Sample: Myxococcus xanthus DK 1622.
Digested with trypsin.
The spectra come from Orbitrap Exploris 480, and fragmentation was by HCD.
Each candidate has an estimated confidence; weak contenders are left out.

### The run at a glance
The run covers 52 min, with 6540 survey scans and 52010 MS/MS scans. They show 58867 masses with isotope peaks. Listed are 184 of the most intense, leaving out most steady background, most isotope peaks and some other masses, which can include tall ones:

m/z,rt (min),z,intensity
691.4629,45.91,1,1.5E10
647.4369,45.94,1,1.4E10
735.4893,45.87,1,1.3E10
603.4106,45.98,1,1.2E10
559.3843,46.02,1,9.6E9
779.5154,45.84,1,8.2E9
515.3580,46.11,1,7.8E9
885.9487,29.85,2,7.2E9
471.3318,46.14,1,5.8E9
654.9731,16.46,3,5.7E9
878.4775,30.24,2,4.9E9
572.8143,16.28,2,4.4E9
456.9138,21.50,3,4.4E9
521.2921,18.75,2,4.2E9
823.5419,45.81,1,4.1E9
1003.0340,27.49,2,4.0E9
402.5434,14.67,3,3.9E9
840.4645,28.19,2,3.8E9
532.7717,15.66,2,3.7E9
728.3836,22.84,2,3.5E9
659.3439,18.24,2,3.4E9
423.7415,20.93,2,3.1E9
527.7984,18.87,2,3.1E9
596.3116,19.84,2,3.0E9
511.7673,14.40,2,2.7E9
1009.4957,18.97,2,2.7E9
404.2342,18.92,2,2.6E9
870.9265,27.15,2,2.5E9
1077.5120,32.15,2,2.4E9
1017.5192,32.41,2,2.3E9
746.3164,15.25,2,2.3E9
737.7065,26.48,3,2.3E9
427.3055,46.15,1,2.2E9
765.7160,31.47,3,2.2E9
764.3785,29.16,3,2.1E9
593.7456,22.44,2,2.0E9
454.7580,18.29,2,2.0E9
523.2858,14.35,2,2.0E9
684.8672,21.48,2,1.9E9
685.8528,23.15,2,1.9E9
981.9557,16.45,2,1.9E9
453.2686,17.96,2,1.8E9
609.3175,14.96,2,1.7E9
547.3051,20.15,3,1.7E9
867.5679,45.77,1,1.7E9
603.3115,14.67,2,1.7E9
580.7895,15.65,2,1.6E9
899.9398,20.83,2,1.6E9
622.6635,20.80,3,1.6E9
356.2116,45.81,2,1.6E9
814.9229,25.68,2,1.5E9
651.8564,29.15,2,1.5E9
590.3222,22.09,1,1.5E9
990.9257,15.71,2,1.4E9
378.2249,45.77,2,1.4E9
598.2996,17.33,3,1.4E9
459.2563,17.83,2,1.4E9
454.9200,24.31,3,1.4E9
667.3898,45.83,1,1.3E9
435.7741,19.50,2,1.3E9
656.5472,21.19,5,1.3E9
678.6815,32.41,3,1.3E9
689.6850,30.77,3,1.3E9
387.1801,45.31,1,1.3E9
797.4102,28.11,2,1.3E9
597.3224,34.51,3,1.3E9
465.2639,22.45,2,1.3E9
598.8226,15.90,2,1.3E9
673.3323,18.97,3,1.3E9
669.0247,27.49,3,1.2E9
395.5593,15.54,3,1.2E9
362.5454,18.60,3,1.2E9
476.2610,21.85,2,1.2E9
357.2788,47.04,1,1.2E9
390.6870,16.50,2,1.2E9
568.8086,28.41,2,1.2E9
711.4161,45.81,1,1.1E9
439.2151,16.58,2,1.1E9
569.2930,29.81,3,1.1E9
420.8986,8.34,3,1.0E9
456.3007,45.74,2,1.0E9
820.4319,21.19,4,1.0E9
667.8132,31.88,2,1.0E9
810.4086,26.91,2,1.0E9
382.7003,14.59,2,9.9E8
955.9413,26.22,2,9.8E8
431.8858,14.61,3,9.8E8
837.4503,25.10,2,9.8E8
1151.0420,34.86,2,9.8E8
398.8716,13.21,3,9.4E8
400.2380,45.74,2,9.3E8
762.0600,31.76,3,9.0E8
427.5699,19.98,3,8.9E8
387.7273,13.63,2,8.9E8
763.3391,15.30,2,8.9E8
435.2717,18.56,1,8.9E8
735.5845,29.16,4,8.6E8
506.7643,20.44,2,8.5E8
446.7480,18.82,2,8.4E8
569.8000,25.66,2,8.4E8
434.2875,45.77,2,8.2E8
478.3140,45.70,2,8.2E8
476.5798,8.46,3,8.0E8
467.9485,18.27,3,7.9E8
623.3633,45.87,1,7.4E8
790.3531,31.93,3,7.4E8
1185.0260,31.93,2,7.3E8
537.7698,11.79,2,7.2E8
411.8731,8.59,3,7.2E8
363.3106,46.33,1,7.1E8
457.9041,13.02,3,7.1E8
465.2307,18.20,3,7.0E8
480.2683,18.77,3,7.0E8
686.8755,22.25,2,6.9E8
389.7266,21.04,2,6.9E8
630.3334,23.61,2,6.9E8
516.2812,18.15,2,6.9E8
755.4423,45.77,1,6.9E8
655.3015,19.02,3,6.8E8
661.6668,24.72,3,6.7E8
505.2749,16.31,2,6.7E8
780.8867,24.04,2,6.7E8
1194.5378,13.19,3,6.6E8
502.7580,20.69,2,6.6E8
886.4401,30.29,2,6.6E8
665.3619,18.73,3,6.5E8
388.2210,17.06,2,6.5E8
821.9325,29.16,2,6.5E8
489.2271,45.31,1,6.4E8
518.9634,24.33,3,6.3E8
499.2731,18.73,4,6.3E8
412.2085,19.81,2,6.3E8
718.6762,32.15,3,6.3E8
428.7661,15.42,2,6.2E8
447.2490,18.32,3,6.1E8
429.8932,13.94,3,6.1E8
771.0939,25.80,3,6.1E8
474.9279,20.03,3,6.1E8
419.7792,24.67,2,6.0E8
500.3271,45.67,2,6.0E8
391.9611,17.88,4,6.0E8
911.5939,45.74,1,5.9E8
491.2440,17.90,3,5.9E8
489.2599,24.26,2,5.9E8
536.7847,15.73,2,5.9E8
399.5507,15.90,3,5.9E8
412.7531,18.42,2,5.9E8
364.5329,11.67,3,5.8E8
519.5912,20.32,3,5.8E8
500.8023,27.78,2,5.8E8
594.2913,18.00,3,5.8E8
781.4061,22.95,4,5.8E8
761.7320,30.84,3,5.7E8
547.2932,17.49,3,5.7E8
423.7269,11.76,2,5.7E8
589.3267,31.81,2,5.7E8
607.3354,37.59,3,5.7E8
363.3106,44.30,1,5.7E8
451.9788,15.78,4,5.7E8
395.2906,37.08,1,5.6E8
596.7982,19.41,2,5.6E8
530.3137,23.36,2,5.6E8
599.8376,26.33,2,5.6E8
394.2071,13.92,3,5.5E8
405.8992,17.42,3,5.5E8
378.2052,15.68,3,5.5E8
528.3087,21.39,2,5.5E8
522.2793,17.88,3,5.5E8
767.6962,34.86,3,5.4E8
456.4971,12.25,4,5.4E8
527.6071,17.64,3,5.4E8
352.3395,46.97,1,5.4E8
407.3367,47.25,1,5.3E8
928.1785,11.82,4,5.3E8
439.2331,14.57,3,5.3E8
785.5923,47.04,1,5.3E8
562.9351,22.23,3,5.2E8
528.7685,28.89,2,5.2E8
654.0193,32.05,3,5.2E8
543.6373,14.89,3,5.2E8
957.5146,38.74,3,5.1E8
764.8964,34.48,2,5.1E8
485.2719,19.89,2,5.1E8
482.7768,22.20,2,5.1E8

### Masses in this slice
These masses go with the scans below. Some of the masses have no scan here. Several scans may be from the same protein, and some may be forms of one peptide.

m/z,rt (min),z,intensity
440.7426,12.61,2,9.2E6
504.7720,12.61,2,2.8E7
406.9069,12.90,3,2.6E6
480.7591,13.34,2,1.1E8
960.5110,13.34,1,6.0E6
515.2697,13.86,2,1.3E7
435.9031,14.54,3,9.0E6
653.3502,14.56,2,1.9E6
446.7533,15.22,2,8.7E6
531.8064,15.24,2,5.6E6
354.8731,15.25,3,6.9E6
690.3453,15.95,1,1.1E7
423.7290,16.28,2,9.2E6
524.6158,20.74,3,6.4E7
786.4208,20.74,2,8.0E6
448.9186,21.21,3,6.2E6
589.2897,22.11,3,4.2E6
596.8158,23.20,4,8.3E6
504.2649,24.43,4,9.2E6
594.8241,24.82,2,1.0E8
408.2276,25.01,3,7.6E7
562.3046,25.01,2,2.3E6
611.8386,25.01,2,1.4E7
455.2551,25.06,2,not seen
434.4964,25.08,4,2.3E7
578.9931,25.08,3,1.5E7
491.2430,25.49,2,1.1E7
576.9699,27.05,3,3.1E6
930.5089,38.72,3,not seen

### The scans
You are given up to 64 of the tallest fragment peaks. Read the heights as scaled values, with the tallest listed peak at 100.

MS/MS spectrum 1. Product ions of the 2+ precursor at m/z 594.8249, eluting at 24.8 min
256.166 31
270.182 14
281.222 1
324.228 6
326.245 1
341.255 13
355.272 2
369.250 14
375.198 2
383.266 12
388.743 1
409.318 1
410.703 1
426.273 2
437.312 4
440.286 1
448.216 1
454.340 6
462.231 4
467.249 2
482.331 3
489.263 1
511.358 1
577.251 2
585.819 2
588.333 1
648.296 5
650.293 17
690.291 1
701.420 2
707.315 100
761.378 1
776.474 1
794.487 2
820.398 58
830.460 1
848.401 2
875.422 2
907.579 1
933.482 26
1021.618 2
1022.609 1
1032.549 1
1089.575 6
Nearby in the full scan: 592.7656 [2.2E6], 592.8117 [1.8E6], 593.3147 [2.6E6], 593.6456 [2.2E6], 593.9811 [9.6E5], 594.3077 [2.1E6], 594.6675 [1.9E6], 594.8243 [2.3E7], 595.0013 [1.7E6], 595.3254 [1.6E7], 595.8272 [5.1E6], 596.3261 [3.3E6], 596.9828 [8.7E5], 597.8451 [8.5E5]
Ranked matches:
#1 VGVLLGGMSAER (0.99)
Source protein: D-alanine--D-alanine ligase (ddl, Q1D0T3)
Interpreted peaks: {"b3": 256.17, "internal GVL": 270.18, "internal VLL": 326.25, "a4": 341.26, "b4": 369.25, "y3": 375.20, "internal GVLL": 383.27, "y8²⁺": 410.70, "a5": 454.34, "y4": 462.23, "y9²⁺": 467.25, "b5": 482.33, "precursor-H2O²⁺": 585.82, "y6": 650.29, "y7-NH3": 690.29, "y7": 707.32, "y8": 820.40, "y9": 933.48, "y10": 1032.55, "y11": 1089.58}

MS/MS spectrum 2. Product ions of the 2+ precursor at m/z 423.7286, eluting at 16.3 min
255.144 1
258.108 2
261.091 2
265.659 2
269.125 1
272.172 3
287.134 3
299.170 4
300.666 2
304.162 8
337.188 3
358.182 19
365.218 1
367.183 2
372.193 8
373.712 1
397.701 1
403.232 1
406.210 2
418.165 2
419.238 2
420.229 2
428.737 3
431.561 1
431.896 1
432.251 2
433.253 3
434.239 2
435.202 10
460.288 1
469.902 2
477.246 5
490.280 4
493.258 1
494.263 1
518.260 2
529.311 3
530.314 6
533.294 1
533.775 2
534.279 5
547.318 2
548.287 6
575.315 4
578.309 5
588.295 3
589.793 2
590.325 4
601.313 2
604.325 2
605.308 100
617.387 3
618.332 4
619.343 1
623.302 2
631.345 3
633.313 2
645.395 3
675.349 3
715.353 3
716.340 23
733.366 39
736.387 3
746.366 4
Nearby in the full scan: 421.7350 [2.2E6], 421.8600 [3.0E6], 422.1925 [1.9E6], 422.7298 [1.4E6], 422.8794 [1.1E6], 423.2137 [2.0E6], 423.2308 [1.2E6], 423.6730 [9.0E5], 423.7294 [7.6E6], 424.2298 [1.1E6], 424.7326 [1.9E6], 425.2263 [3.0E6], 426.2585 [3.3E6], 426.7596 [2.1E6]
Ranked matches:
#1 IQGLMER (0.90)
Source protein: Protein translocase subunit SecA (secA, Q1D1H8)
Interpreted peaks: {"internal ME": 261.09, "y2-NH3": 287.13, "b3": 299.17, "y2": 304.16, "y6-H2O²⁺": 358.18, "y6²⁺": 367.18, "y3": 435.20, "y4": 548.29, "y5": 605.31, "y6-H2O": 715.35, "y6-NH3": 716.34, "y6": 733.37}
Likely also present: AESDKLEEFAK/3 at m/z 422.88, with y3 365.22, y4 494.26, y5 623.30, y6 736.39

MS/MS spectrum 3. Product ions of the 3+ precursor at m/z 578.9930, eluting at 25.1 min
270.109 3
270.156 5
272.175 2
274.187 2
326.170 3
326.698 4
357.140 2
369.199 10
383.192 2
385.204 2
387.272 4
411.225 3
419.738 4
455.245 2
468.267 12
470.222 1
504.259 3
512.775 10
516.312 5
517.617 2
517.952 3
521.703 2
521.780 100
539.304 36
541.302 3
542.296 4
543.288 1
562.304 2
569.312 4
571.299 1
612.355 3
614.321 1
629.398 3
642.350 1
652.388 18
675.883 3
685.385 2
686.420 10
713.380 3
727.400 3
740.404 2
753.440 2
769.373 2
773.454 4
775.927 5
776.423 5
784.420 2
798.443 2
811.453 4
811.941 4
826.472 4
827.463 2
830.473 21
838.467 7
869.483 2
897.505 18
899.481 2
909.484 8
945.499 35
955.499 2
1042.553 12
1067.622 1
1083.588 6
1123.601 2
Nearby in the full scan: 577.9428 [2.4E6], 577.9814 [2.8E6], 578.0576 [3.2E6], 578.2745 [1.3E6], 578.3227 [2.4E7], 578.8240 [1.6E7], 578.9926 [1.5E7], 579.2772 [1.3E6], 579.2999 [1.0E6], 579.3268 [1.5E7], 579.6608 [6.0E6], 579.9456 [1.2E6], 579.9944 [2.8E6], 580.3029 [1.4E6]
Ranked matches:
#1 LAAEKVDVAWLAVHGR (0.99)
Source protein: D-alanine--D-alanine ligase (ddl, Q1D0T3)
Interpreted peaks: {"y5²⁺": 270.16, "y6²⁺": 326.70, "y3": 369.20, "b4": 385.20, "y7-NH3²⁺": 411.23, "y7²⁺": 419.74, "y4": 468.27, "y14³⁺": 517.62, "y14³⁺+i": 517.95, "y5": 539.30, "y15³⁺": 541.30, "b10²⁺": 542.30, "y10²⁺": 562.30, "y6": 652.39, "y12²⁺": 675.88, "b7": 727.40, "y13²⁺": 740.40, "y14²⁺": 775.93, "y14²⁺+i": 776.42, "b8": 826.47, "y7": 838.47, "b9": 897.51, "b10": 1083.59, "y10": 1123.60}
Likely also present: LPDGSGLELVR/2 at m/z 578.32, with y2 274.19, b3 326.17, b4 383.19, y3 387.27, b5 470.22, y4 516.31, y5 629.40, y6 686.42, b8 769.37, y7 773.45, y8 830.47, y9 945.50, y10 1042.55

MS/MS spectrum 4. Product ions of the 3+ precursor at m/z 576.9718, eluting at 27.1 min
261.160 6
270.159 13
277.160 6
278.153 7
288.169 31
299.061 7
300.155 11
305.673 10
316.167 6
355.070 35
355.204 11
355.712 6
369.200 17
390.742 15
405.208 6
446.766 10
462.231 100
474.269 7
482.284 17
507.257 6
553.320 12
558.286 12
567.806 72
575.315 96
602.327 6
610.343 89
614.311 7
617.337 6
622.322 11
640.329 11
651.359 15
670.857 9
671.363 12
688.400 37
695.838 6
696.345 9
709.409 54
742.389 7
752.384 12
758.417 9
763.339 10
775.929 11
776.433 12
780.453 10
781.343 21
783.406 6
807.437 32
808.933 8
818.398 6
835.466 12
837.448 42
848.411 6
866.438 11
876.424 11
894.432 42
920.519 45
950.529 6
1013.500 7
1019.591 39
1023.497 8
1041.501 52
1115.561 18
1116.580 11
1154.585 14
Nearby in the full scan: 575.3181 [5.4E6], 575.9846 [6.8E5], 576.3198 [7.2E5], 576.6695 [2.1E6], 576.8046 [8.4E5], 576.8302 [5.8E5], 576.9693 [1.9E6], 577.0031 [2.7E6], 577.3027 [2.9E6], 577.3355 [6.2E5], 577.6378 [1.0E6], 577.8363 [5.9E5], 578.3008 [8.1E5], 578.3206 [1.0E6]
Ranked matches:
#1 EEVHTAGGLFIIGTER (0.90)
Source protein: Protein translocase subunit SecA (secA, Q1D1H8)
Interpreted peaks: {"y3": 405.21, "y4": 462.23, "y5-NH3": 558.29, "y5": 575.32, "y6": 688.40, "b8-H2O": 763.34, "b8": 781.34, "y7": 835.47, "a9": 866.44, "b9-H2O": 876.42, "b9": 894.43, "a10": 1013.50, "b10-H2O": 1023.50, "b10": 1041.50, "b11": 1154.59}
Likely also present: LVTLHAGDIVVGALGHR/3 at m/z 576.67, with y3 369.20, y4 482.28, y5 553.32, y6 610.34, y7 709.41, b8 807.44, b9 920.52, b10 1019.59

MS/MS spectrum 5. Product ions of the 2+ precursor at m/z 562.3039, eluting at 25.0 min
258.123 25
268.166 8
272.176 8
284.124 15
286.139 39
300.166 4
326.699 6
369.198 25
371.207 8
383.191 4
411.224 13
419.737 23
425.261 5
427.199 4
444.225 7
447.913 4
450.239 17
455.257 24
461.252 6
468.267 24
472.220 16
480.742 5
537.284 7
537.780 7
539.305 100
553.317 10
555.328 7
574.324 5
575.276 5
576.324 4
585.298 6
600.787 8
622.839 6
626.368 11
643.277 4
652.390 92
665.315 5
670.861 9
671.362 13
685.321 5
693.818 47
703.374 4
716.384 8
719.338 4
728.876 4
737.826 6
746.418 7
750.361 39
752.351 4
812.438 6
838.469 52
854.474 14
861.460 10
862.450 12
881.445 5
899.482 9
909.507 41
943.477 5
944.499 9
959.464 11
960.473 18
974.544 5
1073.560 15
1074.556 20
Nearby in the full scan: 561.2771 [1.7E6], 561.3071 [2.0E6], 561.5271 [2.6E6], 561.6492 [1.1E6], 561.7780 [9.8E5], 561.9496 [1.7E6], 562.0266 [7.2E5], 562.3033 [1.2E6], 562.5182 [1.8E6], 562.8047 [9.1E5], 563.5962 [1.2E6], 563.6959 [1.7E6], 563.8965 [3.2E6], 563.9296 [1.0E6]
Compared with scan 3, the neutral mass is about 611.36 Da lighter. The peaks in common include scan 3's y3, y4, y5, y6, y6²⁺, y7 and y7²⁺. Moved by the same mass: scan 3's b9 to 286.14 (b3 here), b10 to 472.22 (b4 here).
Ranked matches:
#1 DVAWLAVHGR (0.99)
Source protein: D-alanine--D-alanine ligase (ddl, Q1D0T3)
Interpreted peaks: {"internal AW": 258.12, "b3": 286.14, "y6²⁺": 326.70, "y3": 369.20, "internal AWL": 371.21, "y7-NH3²⁺": 411.22, "y7²⁺": 419.74, "a4": 444.23, "y8²⁺": 455.26, "y4": 468.27, "b4": 472.22, "y5": 539.31, "b5": 585.30, "y6": 652.39, "y7": 838.47, "y8": 909.51}

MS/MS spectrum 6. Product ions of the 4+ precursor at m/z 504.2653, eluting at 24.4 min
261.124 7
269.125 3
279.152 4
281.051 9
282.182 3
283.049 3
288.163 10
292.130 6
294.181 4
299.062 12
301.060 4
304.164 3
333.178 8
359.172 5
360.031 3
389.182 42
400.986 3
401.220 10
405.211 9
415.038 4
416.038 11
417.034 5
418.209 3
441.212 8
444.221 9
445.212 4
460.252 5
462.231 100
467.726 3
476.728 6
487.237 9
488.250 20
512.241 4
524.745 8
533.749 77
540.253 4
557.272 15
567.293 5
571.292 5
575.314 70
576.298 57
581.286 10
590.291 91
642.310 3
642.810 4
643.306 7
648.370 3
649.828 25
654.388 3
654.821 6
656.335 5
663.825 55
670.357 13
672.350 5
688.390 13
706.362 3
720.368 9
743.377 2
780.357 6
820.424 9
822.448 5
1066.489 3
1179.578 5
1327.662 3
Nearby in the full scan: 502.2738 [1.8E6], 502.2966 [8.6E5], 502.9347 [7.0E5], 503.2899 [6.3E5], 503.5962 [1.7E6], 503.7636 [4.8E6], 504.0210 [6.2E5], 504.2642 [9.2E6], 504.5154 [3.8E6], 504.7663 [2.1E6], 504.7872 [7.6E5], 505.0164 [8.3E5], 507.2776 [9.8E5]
Compared with scan 4, this peptide measures about 285.14 Da heavier. The peaks in common include that scan's y3, y4, y5 and y6. Moved by the same mass: that scan's b8 to 1066.49 (b10 here), b9 to 1179.58 (b11 here).
Ranked matches:
#1 EREEVHTAGGLFIIGTER (0.99)
Source protein: Protein translocase subunit SecA (secA, Q1D1H8)
Interpreted peaks: {"b2-NH3": 269.13, "y5-H2O²⁺": 279.15, "y5²⁺": 288.16, "y2": 304.16, "y3": 405.21, "b7²⁺": 441.21, "y4-H2O": 444.22, "y4": 462.23, "b8-H2O²⁺": 467.73, "b8²⁺": 476.73, "b10-H2O²⁺": 524.75, "b10²⁺": 533.75, "y5": 575.31, "b11-H2O²⁺": 581.29, "b11²⁺": 590.29, "b5": 643.31, "b12-H2O²⁺": 654.82, "b12²⁺": 663.83, "y6": 688.39, "b13²⁺": 720.37, "b6": 780.36, "b10": 1066.49, "b11": 1179.58}

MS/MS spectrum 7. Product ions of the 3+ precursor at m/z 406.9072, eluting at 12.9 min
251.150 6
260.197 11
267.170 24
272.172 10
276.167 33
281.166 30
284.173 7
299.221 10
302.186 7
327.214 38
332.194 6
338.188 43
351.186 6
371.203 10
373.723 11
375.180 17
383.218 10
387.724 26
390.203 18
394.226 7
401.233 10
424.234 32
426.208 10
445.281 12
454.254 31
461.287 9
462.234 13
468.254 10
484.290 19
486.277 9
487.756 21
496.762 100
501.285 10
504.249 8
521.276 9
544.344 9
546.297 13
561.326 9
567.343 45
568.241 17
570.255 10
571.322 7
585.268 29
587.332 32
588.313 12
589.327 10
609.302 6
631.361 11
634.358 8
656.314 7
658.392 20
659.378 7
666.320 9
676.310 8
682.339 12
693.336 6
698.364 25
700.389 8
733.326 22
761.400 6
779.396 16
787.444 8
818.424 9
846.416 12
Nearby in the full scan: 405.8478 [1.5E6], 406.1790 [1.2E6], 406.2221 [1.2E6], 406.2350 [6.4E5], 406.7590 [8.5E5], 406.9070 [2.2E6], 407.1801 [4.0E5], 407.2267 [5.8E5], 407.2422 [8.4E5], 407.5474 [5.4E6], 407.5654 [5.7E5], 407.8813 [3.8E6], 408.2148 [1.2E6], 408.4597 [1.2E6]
Ranked matches:
#1 RGIPHNVLNAK (0.99)
Source protein: Protein translocase subunit SecA (secA, Q1D1H8)
Interpreted peaks: {"b5²⁺": 281.17, "a3": 299.22, "b3": 327.21, "y3": 332.19, "b6²⁺": 338.19, "b7²⁺": 387.72, "precursor-NH3³⁺": 401.23, "y4": 445.28, "b9²⁺": 501.29, "y5": 544.34, "b5": 561.33, "y6": 658.39}

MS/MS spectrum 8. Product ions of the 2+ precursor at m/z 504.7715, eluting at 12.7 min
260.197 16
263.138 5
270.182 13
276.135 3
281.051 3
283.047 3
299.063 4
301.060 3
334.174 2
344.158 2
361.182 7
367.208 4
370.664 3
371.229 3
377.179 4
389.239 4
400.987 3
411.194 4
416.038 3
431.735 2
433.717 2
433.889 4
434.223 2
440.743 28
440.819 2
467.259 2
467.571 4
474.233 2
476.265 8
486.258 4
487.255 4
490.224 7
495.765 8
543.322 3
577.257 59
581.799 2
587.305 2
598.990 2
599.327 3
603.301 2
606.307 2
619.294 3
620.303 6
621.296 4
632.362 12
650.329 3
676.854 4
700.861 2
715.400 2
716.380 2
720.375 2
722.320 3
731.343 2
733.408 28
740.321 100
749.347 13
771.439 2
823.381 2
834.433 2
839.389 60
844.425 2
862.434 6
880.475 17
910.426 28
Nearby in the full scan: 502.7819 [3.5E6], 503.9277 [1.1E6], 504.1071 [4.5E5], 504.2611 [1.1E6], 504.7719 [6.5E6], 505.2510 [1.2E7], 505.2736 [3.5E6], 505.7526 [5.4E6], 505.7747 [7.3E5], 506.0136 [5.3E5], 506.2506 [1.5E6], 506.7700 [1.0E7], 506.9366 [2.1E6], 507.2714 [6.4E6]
Ranked matches:
#1 GAFTKDELK (0.99)
Source protein: D-alanine--D-alanine ligase (ddl, Q1D0T3)
Interpreted peaks: {"y2": 260.20, "b3": 276.14, "y6²⁺": 367.21, "y3-H2O": 371.23, "b4": 377.18, "y3": 389.24, "y7-H2O²⁺": 431.74, "y7²⁺": 440.74, "y8-H2O²⁺": 467.26, "y8²⁺": 476.27, "y4-H2O": 486.26, "precursor-H2O²⁺": 495.77, "b6": 620.30, "y5": 632.36, "y6-H2O": 715.40, "y6-NH3": 716.38, "b7-H2O": 731.34, "y6": 733.41, "b7": 749.35, "a8": 834.43, "b8-H2O": 844.43, "b8": 862.43, "y7": 880.48}

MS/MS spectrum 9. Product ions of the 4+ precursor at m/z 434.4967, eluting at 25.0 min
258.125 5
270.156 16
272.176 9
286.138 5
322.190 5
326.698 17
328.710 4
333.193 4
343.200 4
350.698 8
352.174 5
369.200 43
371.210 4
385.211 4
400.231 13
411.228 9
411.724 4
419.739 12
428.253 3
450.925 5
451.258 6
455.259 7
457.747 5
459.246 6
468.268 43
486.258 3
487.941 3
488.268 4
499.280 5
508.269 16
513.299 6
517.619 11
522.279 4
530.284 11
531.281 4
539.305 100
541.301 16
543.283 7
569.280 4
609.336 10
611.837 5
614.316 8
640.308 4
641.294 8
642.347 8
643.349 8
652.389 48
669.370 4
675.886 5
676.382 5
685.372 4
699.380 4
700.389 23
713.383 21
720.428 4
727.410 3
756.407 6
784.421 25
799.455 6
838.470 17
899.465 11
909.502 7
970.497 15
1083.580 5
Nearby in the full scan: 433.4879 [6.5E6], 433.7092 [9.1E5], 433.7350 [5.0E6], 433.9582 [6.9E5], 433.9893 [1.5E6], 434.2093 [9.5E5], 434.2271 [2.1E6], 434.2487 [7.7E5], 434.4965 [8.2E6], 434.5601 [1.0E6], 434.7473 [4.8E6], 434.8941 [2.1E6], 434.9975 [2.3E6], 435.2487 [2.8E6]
The same neutral mass as scan 3, at another charge and at about the same time. Shared peaks include scan 3's y5²⁺, y6, y6²⁺, y7, y7²⁺, y12²⁺, y14³⁺ and y15³⁺.
Ranked matches:
#1 LAAEKVDVAWLAVHGR (0.99)
Source protein: D-alanine--D-alanine ligase (ddl, Q1D0T3)
Interpreted peaks: {"internal AW": 258.13, "y5²⁺": 270.16, "y6²⁺": 326.70, "internal KVD": 343.20, "y3-NH3": 352.17, "y3": 369.20, "internal AWL": 371.21, "b4": 385.21, "y7-NH3²⁺": 411.23, "y7²⁺": 419.74, "internal AEKV": 428.25, "y12³⁺": 450.93, "y12³⁺+i": 451.26, "y8²⁺": 455.26, "y4": 468.27, "b5": 513.30, "y14³⁺": 517.62, "y5-NH3": 522.28, "y5": 539.31, "y15³⁺": 541.30, "y11²⁺": 611.84, "y6": 652.39, "y12²⁺": 675.89, "y12²⁺+i": 676.38, "y7": 838.47, "y8": 909.50, "b10": 1083.58}
Likely also present: DGITDVGLAHFR/3 at m/z 434.23, with b3 286.14, y2 322.19, y3 459.25, y4 530.28, y6 700.39, y7 799.46

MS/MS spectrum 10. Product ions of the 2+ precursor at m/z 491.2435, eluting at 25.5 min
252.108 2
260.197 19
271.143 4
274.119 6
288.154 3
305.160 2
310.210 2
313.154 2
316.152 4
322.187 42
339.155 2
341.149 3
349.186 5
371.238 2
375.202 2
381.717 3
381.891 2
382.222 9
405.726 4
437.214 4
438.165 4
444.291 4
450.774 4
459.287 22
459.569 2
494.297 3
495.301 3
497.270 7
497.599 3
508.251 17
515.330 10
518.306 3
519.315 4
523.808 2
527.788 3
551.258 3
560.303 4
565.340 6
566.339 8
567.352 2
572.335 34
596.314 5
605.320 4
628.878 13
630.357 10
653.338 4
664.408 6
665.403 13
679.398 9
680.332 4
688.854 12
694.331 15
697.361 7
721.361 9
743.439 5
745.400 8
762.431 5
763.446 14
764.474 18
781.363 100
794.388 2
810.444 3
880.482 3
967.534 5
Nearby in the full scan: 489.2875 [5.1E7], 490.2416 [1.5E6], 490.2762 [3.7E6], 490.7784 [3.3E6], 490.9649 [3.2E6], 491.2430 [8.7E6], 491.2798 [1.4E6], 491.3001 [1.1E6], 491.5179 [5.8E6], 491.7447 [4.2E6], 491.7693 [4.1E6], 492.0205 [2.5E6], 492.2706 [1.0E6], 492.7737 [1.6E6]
Ranked matches:
#1 TVSWADFR (0.99)
Source protein: Protein translocase subunit SecA (secA, Q1D1H8)
Interpreted peaks: {"b3": 288.15, "y2-NH3": 305.16, "y2": 322.19, "y5-NH3²⁺": 339.16, "y3": 437.21, "y4": 508.25, "y5": 694.33, "y6": 781.36}
Likely also present: NFLVIANHSSHLDAGLVR/4 at m/z 491.52, with b3 375.20, y4 444.29, y5 515.33, y6 630.36, y7 743.44, y9 967.53

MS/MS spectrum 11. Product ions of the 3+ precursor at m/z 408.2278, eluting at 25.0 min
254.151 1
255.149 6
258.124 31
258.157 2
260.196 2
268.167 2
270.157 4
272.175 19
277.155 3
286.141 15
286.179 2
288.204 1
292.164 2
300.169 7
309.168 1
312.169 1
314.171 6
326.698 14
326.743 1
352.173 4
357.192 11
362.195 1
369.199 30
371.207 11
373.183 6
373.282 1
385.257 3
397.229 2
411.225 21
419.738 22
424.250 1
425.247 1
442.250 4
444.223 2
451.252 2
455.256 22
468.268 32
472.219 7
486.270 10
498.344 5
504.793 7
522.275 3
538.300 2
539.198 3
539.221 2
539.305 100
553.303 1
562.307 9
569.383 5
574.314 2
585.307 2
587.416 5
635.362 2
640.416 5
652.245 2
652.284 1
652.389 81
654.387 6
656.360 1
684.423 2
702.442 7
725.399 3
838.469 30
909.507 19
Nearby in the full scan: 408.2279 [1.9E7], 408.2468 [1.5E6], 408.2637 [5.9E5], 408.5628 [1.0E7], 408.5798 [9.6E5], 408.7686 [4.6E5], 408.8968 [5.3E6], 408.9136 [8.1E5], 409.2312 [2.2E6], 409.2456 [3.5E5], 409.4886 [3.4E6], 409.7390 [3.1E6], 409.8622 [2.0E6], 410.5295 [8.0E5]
Relative to scan 5, the neutral mass is about 99.07 Da heavier. The two peak together, so the shorter may have broken off the longer in the ion source. Recurring here: scan 5's y4, y5, y6, y6²⁺, y7, y7²⁺, y8 and y8²⁺.
Ranked matches:
#1 VDVAWLAVHGR (0.99)
Source protein: D-alanine--D-alanine ligase (ddl, Q1D0T3)
Interpreted peaks: {"internal AW": 258.12, "y5²⁺": 270.16, "internal WL-CO": 272.18, "internal DVA": 286.14, "a3": 286.18, "internal WL": 300.17, "b3": 314.17, "y6²⁺": 326.70, "y3-NH3": 352.17, "internal VAW": 357.19, "y3": 369.20, "internal AWL": 371.21, "y7-NH3²⁺": 411.23, "y7²⁺": 419.74, "y8²⁺": 455.26, "y4": 468.27, "internal DVAW": 472.22, "y9²⁺": 504.79, "y5-NH3": 522.28, "y5": 539.31, "y10-H2O²⁺": 553.30, "y10²⁺": 562.31, "y6-NH3": 635.36, "y6": 652.39, "y7": 838.47, "y8": 909.51}

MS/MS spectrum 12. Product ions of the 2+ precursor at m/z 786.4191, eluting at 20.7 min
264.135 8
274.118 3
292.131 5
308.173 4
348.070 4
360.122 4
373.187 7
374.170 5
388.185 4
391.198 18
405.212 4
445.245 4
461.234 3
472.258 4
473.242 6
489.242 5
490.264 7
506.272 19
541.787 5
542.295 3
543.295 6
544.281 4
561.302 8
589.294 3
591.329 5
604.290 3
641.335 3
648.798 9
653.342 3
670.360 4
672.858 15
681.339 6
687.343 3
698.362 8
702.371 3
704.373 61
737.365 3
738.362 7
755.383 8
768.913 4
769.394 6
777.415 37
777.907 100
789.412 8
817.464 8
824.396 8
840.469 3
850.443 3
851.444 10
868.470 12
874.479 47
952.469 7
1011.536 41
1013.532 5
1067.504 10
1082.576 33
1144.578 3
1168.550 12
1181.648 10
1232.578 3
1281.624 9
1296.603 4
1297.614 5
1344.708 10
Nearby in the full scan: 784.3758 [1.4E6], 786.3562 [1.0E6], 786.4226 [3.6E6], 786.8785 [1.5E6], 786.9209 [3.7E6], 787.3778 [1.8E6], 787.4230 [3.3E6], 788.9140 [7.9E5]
Ranked matches:
#1 QVYVAHGIPTPAYR (0.99)
Source protein: D-alanine--D-alanine ligase (ddl, Q1D0T3)
Interpreted peaks: {"internal VAH": 308.17, "b3-H2O": 373.19, "b3-NH3": 374.17, "b3": 391.20, "b4-H2O": 472.26, "b4-NH3": 473.24, "y4-NH3": 489.24, "b4": 490.26, "y4": 506.27, "y10²⁺": 541.79, "b5-H2O": 543.30, "b5-NH3": 544.28, "b5": 561.30, "y11²⁺": 591.33, "y12²⁺": 672.86, "b6-NH3": 681.34, "y6-NH3": 687.34, "b6": 698.36, "y6": 704.37, "b7-H2O": 737.37, "b7-NH3": 738.36, "b7": 755.38, "precursor-H2O²⁺": 777.42, "precursor-NH3²⁺": 777.91, "y7": 817.46, "a8": 840.47, "b8-NH3": 851.44, "b8": 868.47, "y8": 874.48, "y9": 1011.54, "y10": 1082.58, "y11": 1181.65, "y12": 1344.71}

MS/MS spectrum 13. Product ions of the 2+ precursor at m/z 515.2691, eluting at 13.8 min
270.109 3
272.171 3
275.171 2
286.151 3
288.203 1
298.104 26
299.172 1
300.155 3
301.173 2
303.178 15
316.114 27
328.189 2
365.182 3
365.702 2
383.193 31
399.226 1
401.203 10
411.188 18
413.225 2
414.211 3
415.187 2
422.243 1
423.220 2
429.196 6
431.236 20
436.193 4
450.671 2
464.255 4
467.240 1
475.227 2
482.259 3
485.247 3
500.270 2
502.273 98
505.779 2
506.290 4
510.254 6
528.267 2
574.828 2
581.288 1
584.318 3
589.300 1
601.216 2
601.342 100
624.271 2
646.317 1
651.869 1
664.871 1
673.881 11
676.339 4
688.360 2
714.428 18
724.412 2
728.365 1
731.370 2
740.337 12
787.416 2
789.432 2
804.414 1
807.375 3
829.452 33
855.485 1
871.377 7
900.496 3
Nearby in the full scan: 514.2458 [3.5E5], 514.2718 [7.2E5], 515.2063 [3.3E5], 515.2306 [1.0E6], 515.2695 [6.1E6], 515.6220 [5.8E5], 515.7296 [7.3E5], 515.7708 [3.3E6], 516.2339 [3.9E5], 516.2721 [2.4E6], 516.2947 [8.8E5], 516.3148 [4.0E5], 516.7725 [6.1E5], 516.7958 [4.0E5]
Ranked matches:
#1 EADIVAQAGR (0.99)
Source protein: Protein translocase subunit SecA (secA, Q1D1H8)
Interpreted peaks: {"y3-NH3": 286.15, "b3-H2O": 298.10, "internal VAQ": 299.17, "internal ADI": 300.16, "y6²⁺": 301.17, "y3": 303.18, "b3": 316.11, "internal DIV": 328.19, "internal ADIV": 399.23, "a4": 401.20, "b4-H2O": 411.19, "y4-H2O": 413.23, "y4-NH3": 414.21, "b4": 429.20, "y4": 431.24, "y5-NH3": 485.25, "a5": 500.27, "y5": 502.27, "b5-H2O": 510.25, "b5": 528.27, "b6-H2O": 581.29, "y6-NH3": 584.32, "y6": 601.34, "y7": 714.43, "y8": 829.45, "y9": 900.50}

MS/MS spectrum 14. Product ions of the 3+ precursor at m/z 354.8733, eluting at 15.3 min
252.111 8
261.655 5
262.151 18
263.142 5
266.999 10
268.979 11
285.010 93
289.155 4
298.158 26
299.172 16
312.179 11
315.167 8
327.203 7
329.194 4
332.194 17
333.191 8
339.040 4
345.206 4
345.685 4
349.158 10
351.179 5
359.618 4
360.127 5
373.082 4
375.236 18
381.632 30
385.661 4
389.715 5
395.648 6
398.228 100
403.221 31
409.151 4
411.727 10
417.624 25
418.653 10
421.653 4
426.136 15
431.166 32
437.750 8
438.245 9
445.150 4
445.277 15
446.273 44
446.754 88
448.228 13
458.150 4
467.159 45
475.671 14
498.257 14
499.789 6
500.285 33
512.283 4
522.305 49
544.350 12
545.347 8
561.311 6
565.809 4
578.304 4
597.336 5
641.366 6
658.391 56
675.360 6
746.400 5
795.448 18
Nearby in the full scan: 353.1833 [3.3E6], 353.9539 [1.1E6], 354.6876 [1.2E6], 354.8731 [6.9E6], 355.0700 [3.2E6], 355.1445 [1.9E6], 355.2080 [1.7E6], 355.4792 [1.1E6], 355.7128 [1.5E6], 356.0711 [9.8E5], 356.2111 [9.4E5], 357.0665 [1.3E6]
Against scan 7, the neutral mass is about 156.10 Da lighter. Recurring here: scan 7's y3, y4, y5 and y6.
Ranked matches:
#1 GIPHNVLNAK (0.99)
Source protein: Protein translocase subunit SecA (secA, Q1D1H8)
Interpreted peaks: {"internal LNA": 299.17, "y3-NH3": 315.17, "internal NVL": 327.20, "y3": 332.19, "internal HNV": 351.18, "y7-NH3²⁺": 389.72, "y7²⁺": 398.23, "y8-NH3²⁺": 438.25, "y4": 445.28, "y8²⁺": 446.75, "internal PHNV": 448.23, "y5": 544.35, "y6-NH3": 641.37, "y6": 658.39, "internal PHNVLN": 675.36, "y7": 795.45}

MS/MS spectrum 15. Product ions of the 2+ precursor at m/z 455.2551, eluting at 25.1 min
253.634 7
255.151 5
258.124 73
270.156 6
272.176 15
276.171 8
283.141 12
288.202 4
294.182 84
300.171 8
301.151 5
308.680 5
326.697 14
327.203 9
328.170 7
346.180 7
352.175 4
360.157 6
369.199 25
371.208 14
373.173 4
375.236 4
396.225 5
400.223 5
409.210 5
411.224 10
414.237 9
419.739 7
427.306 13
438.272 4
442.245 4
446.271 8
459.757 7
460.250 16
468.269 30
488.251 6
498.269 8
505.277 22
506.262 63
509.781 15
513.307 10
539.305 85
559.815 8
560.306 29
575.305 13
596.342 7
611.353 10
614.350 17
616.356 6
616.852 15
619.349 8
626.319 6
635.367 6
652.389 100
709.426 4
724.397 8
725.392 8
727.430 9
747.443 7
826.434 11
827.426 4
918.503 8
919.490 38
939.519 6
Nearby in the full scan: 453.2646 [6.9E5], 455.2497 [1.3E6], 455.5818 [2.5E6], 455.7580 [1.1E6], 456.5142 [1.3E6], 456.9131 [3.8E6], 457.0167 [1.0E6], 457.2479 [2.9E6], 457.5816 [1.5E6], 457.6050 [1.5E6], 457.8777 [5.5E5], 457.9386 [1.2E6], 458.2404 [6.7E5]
Relative to scan 5, this peptide measures about 214.10 Da lighter. The peaks in common include scan 5's y3, y4, y5, y6, y6²⁺ and y7²⁺. Shifted by that mass: that scan's b4 to 258.12 (b2 here), b5 to 371.21 (b3 here).
Ranked matches:
#1 AWLAVHGR (0.99)
Source protein: D-alanine--D-alanine ligase (ddl, Q1D0T3)
Interpreted peaks: {"b2": 258.12, "y5²⁺": 270.16, "y6²⁺": 326.70, "y3-NH3": 352.18, "y3": 369.20, "b3": 371.21, "y7-NH3²⁺": 411.22, "y7²⁺": 419.74, "b4": 442.25, "y4": 468.27, "y5": 539.31, "y6-NH3": 635.37, "y6": 652.39}

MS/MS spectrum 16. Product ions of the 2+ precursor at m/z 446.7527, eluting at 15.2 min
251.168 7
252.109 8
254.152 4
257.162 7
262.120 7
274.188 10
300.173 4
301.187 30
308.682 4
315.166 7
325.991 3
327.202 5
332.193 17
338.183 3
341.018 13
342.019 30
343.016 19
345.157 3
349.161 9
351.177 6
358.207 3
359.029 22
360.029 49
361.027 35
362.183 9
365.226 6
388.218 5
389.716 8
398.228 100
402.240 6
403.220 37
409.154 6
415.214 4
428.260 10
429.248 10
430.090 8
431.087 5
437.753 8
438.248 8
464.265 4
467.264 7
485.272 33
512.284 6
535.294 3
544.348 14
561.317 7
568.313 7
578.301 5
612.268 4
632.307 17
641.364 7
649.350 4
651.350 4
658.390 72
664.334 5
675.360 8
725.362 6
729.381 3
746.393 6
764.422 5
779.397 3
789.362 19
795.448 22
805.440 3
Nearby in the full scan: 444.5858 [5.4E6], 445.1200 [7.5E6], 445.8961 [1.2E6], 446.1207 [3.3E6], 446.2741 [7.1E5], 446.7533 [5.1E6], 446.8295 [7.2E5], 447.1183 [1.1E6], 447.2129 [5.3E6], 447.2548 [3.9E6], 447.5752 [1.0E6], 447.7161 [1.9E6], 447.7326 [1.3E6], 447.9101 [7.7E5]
Relative to scan 14, this peptide measures about 170.11 Da lighter. The peaks in common include that scan's y3, y5, y6, y7 and y7²⁺.
Ranked matches:
#1 PHNVLNAK (0.99)
Source protein: Protein translocase subunit SecA (secA, Q1D1H8)
Interpreted peaks: {"y3-NH3": 315.17, "internal NVL": 327.20, "y3": 332.19, "b6²⁺": 338.18, "b3": 349.16, "internal HNV": 351.18, "y7-NH3²⁺": 389.72, "y7²⁺": 398.23, "precursor-H2O²⁺": 437.75, "precursor-NH3²⁺": 438.25, "internal HNVL": 464.27, "y5": 544.35, "b5": 561.32, "y6-NH3": 641.36, "y6": 658.39, "b6": 675.36, "b7": 746.39, "y7": 795.45}

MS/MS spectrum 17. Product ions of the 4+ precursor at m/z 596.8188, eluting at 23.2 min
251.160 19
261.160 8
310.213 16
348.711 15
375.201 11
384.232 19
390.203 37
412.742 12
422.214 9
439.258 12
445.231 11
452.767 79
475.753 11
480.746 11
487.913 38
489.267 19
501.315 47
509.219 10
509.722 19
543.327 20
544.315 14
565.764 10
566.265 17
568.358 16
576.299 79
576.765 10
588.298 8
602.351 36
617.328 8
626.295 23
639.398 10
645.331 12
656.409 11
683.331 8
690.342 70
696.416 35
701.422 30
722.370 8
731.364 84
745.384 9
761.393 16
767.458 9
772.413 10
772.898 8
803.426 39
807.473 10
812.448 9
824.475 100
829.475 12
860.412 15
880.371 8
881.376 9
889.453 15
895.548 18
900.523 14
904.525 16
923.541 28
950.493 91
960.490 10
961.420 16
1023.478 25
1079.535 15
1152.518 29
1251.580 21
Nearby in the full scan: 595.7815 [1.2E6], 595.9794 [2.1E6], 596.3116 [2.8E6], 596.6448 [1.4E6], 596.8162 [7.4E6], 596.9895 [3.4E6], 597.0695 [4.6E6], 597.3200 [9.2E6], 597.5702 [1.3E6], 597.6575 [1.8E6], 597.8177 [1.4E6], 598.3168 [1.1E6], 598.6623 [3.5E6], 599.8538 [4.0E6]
Ranked matches:
#1 RQVLAAGAGVPLVEYDEDPKTR (0.99)
Source protein: Protein translocase subunit SecA (secA, Q1D1H8)
Interpreted peaks: {"y4²⁺": 251.16, "internal VPL": 310.21, "b7²⁺": 348.71, "b3": 384.23, "b9²⁺": 412.74, "internal PLVE": 439.26, "y12³⁺": 487.91, "y4": 501.32, "b5": 568.36, "y9²⁺": 576.77, "y10²⁺": 626.30, "b6": 639.40, "b7": 696.42, "y12-H2O²⁺": 722.37, "y12²⁺": 731.36, "y6": 745.38, "b8": 767.46, "b9": 824.48, "y7": 860.41, "a10": 895.55, "b10": 923.54, "y8": 1023.48, "y9": 1152.52, "y10": 1251.58}

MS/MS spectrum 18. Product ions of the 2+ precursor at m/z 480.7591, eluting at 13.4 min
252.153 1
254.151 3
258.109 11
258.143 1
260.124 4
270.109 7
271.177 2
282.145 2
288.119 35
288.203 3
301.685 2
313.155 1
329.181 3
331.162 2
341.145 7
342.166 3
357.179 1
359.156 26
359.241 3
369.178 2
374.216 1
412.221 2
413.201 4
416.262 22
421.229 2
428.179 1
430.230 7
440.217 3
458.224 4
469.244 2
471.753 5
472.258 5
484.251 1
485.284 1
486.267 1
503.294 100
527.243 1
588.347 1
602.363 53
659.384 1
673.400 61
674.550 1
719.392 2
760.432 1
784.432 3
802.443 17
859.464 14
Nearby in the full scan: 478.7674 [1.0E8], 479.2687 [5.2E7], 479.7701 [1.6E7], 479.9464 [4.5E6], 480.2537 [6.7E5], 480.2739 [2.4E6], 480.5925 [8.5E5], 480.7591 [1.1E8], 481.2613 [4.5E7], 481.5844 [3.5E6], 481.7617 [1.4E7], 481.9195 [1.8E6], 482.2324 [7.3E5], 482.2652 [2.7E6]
Ranked matches:
#1 TGEAVSGALR (0.99)
Source protein: D-alanine--D-alanine ligase (ddl, Q1D0T3)
Interpreted peaks: {"y5²⁺": 252.15, "internal GEA": 258.11, "internal AVS": 258.14, "a3": 260.12, "b3-H2O": 270.11, "y2-NH3": 271.18, "b3": 288.12, "y2": 288.20, "y6²⁺": 301.69, "internal SGAL": 329.18, "a4": 331.16, "b4-H2O": 341.15, "internal GEAV": 357.18, "b4": 359.16, "y3": 359.24, "y4": 416.26, "y9-H2O²⁺": 421.23, "a5": 430.23, "b5-H2O": 440.22, "b5": 458.22, "precursor-H2O²⁺": 471.75, "precursor-H2O²⁺+i": 472.26, "y5-H2O": 485.28, "y5-NH3": 486.27, "y5": 503.29, "b6-H2O": 527.24, "y6": 602.36, "y7": 673.40, "y8-H2O": 784.43, "y8": 802.44, "y9": 859.46}
Likely also present: QSTDLHTATLAQR/3 at m/z 481.25, with y3 374.22, y5 588.35, y6 659.38, y7 760.43

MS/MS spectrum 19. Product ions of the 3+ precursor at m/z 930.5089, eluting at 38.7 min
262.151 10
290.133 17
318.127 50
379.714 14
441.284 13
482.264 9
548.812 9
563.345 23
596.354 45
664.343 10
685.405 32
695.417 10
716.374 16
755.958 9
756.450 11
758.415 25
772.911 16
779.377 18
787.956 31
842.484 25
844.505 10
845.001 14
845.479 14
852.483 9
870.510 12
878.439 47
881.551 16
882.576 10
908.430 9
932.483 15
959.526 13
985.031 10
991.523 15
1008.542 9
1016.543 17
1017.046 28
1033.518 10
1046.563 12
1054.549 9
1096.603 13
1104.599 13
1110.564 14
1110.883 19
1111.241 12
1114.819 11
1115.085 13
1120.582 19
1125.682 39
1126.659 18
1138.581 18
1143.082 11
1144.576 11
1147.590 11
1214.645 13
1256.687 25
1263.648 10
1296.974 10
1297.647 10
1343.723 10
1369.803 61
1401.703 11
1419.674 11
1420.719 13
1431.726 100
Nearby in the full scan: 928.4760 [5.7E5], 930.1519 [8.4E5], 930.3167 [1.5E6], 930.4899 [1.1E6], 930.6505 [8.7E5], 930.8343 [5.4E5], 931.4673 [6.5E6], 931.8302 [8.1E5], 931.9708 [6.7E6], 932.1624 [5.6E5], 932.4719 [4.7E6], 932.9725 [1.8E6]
Ranked matches:
#1 SFKDAASALAAADSLPFPFPVVVKPSR picked at isotope +1 (0.60)
Source protein: D-alanine--D-alanine ligase (ddl, Q1D0T3), if the peptide is right
Interpreted peaks: {"y2": 262.15, "y8²⁺": 441.28, "y10²⁺": 563.35, "y12²⁺": 685.41, "y8": 881.55, "y10": 1125.68, "y12": 1369.80, "b15-H2O": 1401.70}

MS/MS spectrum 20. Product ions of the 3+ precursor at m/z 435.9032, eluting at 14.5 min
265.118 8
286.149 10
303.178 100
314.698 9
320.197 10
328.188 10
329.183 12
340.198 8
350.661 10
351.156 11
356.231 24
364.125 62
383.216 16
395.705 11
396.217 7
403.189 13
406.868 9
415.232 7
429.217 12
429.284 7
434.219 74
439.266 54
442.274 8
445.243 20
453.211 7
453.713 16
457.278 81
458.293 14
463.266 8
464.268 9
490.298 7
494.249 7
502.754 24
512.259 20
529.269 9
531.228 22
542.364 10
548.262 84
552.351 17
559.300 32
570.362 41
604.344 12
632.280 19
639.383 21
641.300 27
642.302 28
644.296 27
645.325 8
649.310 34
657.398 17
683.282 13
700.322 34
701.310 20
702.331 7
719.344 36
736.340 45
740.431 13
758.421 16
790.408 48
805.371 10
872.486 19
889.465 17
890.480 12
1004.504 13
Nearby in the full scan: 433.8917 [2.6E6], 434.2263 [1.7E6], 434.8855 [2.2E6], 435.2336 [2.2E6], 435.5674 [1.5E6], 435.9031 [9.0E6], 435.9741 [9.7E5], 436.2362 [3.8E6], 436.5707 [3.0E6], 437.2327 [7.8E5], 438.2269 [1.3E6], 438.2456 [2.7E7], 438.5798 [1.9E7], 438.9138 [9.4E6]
Ranked matches:
#1 KGAVTISTNMAGR (0.99)
Source protein: Protein translocase subunit SecA (secA, Q1D1H8)
Interpreted peaks: {"y3-NH3": 286.15, "y3": 303.18, "b7-H2O²⁺": 320.20, "internal GAVT": 329.18, "b4": 356.23, "a5": 429.28, "y4": 434.22, "b5-H2O": 439.27, "b5": 457.28, "b11-NH3²⁺": 529.27, "a6": 542.36, "y5": 548.26, "b6-H2O": 552.35, "b6": 570.36, "y6-NH3": 632.28, "b7-H2O": 639.38, "y6": 649.31, "b7": 657.40, "y7": 736.34, "b8-H2O": 740.43, "b9": 872.49}

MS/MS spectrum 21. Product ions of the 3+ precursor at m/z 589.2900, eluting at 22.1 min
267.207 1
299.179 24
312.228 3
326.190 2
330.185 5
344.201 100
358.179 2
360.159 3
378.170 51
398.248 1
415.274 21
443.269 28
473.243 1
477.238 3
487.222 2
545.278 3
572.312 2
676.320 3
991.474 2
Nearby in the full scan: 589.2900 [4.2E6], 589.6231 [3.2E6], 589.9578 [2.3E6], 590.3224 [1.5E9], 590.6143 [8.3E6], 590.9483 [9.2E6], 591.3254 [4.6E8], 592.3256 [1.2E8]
Ranked matches:
#1 KNLLEYDDVMNQQR (0.60)
Source protein: Protein translocase subunit SecA (secA, Q1D1H8), if the peptide is right
Interpreted peaks: {"y4": 545.28, "y5": 676.32, "b8": 991.47}

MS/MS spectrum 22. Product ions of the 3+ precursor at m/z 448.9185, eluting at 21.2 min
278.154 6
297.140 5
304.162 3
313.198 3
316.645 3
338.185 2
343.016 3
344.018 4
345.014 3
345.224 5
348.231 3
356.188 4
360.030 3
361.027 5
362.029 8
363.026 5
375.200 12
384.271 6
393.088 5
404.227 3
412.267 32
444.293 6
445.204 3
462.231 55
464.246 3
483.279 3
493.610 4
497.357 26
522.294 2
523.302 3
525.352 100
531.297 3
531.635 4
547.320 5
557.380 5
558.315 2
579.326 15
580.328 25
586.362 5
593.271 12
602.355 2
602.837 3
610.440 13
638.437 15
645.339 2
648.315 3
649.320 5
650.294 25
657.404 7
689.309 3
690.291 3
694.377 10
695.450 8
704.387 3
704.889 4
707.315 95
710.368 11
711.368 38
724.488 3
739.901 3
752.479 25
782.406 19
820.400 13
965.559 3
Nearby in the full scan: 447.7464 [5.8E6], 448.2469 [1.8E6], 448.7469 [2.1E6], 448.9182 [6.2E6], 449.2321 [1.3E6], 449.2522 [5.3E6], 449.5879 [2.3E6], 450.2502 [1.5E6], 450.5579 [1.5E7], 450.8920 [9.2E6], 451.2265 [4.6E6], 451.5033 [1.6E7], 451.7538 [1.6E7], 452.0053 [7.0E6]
Compared with scan 1, this peptide measures about 156.10 Da heavier. The peaks in common include that scan's y3, y4, y6, y7 and y8. Shifted by that mass: that scan's b3 to 412.27 (b4 here), b4 to 525.35 (b5 here), b5 to 638.44 (b6 here).
Ranked matches:
#1 RVGVLLGGMSAER (0.99)
Source protein: D-alanine--D-alanine ligase (ddl, Q1D0T3)
Interpreted peaks: {"y5²⁺": 297.14, "y2": 304.16, "b3": 313.20, "y6-H2O²⁺": 316.65, "b7²⁺": 348.23, "y3": 375.20, "a4": 384.27, "b4": 412.27, "y4-NH3": 445.20, "y4": 462.23, "a5": 497.36, "b5": 525.35, "y5": 593.27, "a6": 610.44, "b6": 638.44, "y6": 650.29, "y7-H2O": 689.31, "y7-NH3": 690.29, "y7": 707.32, "a8": 724.49, "b8": 752.48, "y8": 820.40}

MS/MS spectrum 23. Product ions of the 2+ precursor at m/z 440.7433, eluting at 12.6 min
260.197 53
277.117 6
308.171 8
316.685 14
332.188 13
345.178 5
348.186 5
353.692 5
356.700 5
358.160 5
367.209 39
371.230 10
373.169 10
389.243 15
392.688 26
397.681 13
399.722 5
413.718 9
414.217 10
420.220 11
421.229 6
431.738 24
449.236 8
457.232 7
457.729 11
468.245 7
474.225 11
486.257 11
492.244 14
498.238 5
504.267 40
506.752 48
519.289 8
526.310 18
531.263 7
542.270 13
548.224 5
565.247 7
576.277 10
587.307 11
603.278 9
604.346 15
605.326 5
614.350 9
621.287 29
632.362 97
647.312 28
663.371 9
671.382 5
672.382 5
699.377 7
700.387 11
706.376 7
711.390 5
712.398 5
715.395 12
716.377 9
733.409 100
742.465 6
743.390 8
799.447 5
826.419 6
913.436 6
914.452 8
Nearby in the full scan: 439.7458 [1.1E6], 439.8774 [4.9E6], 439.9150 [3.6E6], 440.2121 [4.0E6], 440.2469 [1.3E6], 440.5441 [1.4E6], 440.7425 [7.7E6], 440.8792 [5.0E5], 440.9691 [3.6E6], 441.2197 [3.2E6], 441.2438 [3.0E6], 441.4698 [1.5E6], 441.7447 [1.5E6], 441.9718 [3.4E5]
Against scan 8, the neutral mass is about 128.06 Da lighter. The two peak together, so the shorter may have broken off the longer in the ion source. The peaks in common include scan 8's y2, y3, y5, y6 and y6²⁺. Moved by the same mass: scan 8's b6 to 492.24 (b4 here), b7 to 621.29 (b5 here).
Ranked matches:
#1 FTKDELK (0.99)
Source protein: D-alanine--D-alanine ligase (ddl, Q1D0T3)
Interpreted peaks: {"y2": 260.20, "y5-NH3²⁺": 308.17, "y5²⁺": 316.69, "internal TKD": 345.18, "internal DEL": 358.16, "y6²⁺": 367.21, "y3-H2O": 371.23, "internal KDE": 373.17, "y3": 389.24, "precursor-H2O²⁺": 431.74, "y4-H2O": 486.26, "b4": 492.24, "y4": 504.27, "b5-H2O": 603.28, "y5-H2O": 614.35, "b5": 621.29, "y5": 632.36, "y6-H2O": 715.40, "y6-NH3": 716.38, "y6": 733.41}

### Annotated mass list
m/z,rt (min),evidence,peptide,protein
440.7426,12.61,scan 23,FTKDELK,ddl
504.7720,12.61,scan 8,GAFTKDELK,ddl
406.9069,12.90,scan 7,RGIPHNVLNAK,secA
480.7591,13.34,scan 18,TGEAVSGALR,ddl
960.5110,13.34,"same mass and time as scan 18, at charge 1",TGEAVSGALR,ddl
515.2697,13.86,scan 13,EADIVAQAGR,secA
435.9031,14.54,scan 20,KGAVTISTNMAGR,secA
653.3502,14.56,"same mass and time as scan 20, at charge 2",KGAVTISTNMAGR,secA
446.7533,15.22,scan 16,PHNVLNAK,secA
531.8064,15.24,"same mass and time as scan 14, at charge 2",GIPHNVLNAK,secA
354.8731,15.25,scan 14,GIPHNVLNAK,secA
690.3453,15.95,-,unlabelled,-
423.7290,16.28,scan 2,IQGLMER,secA
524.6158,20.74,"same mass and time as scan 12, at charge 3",QVYVAHGIPTPAYR,ddl
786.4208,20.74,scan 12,QVYVAHGIPTPAYR,ddl
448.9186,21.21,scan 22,RVGVLLGGMSAER,ddl
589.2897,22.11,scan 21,KNLLEYDDVMNQQR (uncertain),"secA, if the peptide is right"
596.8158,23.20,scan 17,RQVLAAGAGVPLVEYDEDPKTR,secA
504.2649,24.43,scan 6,EREEVHTAGGLFIIGTER,secA
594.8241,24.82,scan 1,VGVLLGGMSAER,ddl
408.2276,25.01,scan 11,VDVAWLAVHGR,ddl
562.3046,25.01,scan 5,DVAWLAVHGR,ddl
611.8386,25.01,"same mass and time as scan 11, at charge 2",VDVAWLAVHGR,ddl
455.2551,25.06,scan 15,AWLAVHGR,ddl
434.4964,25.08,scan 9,LAAEKVDVAWLAVHGR,ddl
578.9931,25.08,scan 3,LAAEKVDVAWLAVHGR,ddl
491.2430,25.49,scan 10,TVSWADFR,secA
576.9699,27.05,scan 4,EEVHTAGGLFIIGTER,secA
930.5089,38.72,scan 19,SFKDAASALAAADSLPFPFPVVVKPSR picked at isotope +1 (uncertain),"ddl, if the peptide is right"

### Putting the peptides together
- Scans 1, 3, 5, 8, 9, 11, 12, 15, 18, 22 and 23: 10 peptides of D-alanine--D-alanine ligase (ddl, Q1D0T3). These scans cover residues 6-14, 17-29, 35-44, 63-78 and 115-128 of its 318 residues. Scan 19 may belong here too.
- Scans 2, 4, 6, 7, 10, 13, 14, 16, 17 and 20: 10 peptides of Protein translocase subunit SecA (secA, Q1D1H8). These scans cover residues 454-464, 469-491, 555-572, 614-620, 675-696 and 704-711 of its 940 residues. Scan 21 may belong here too.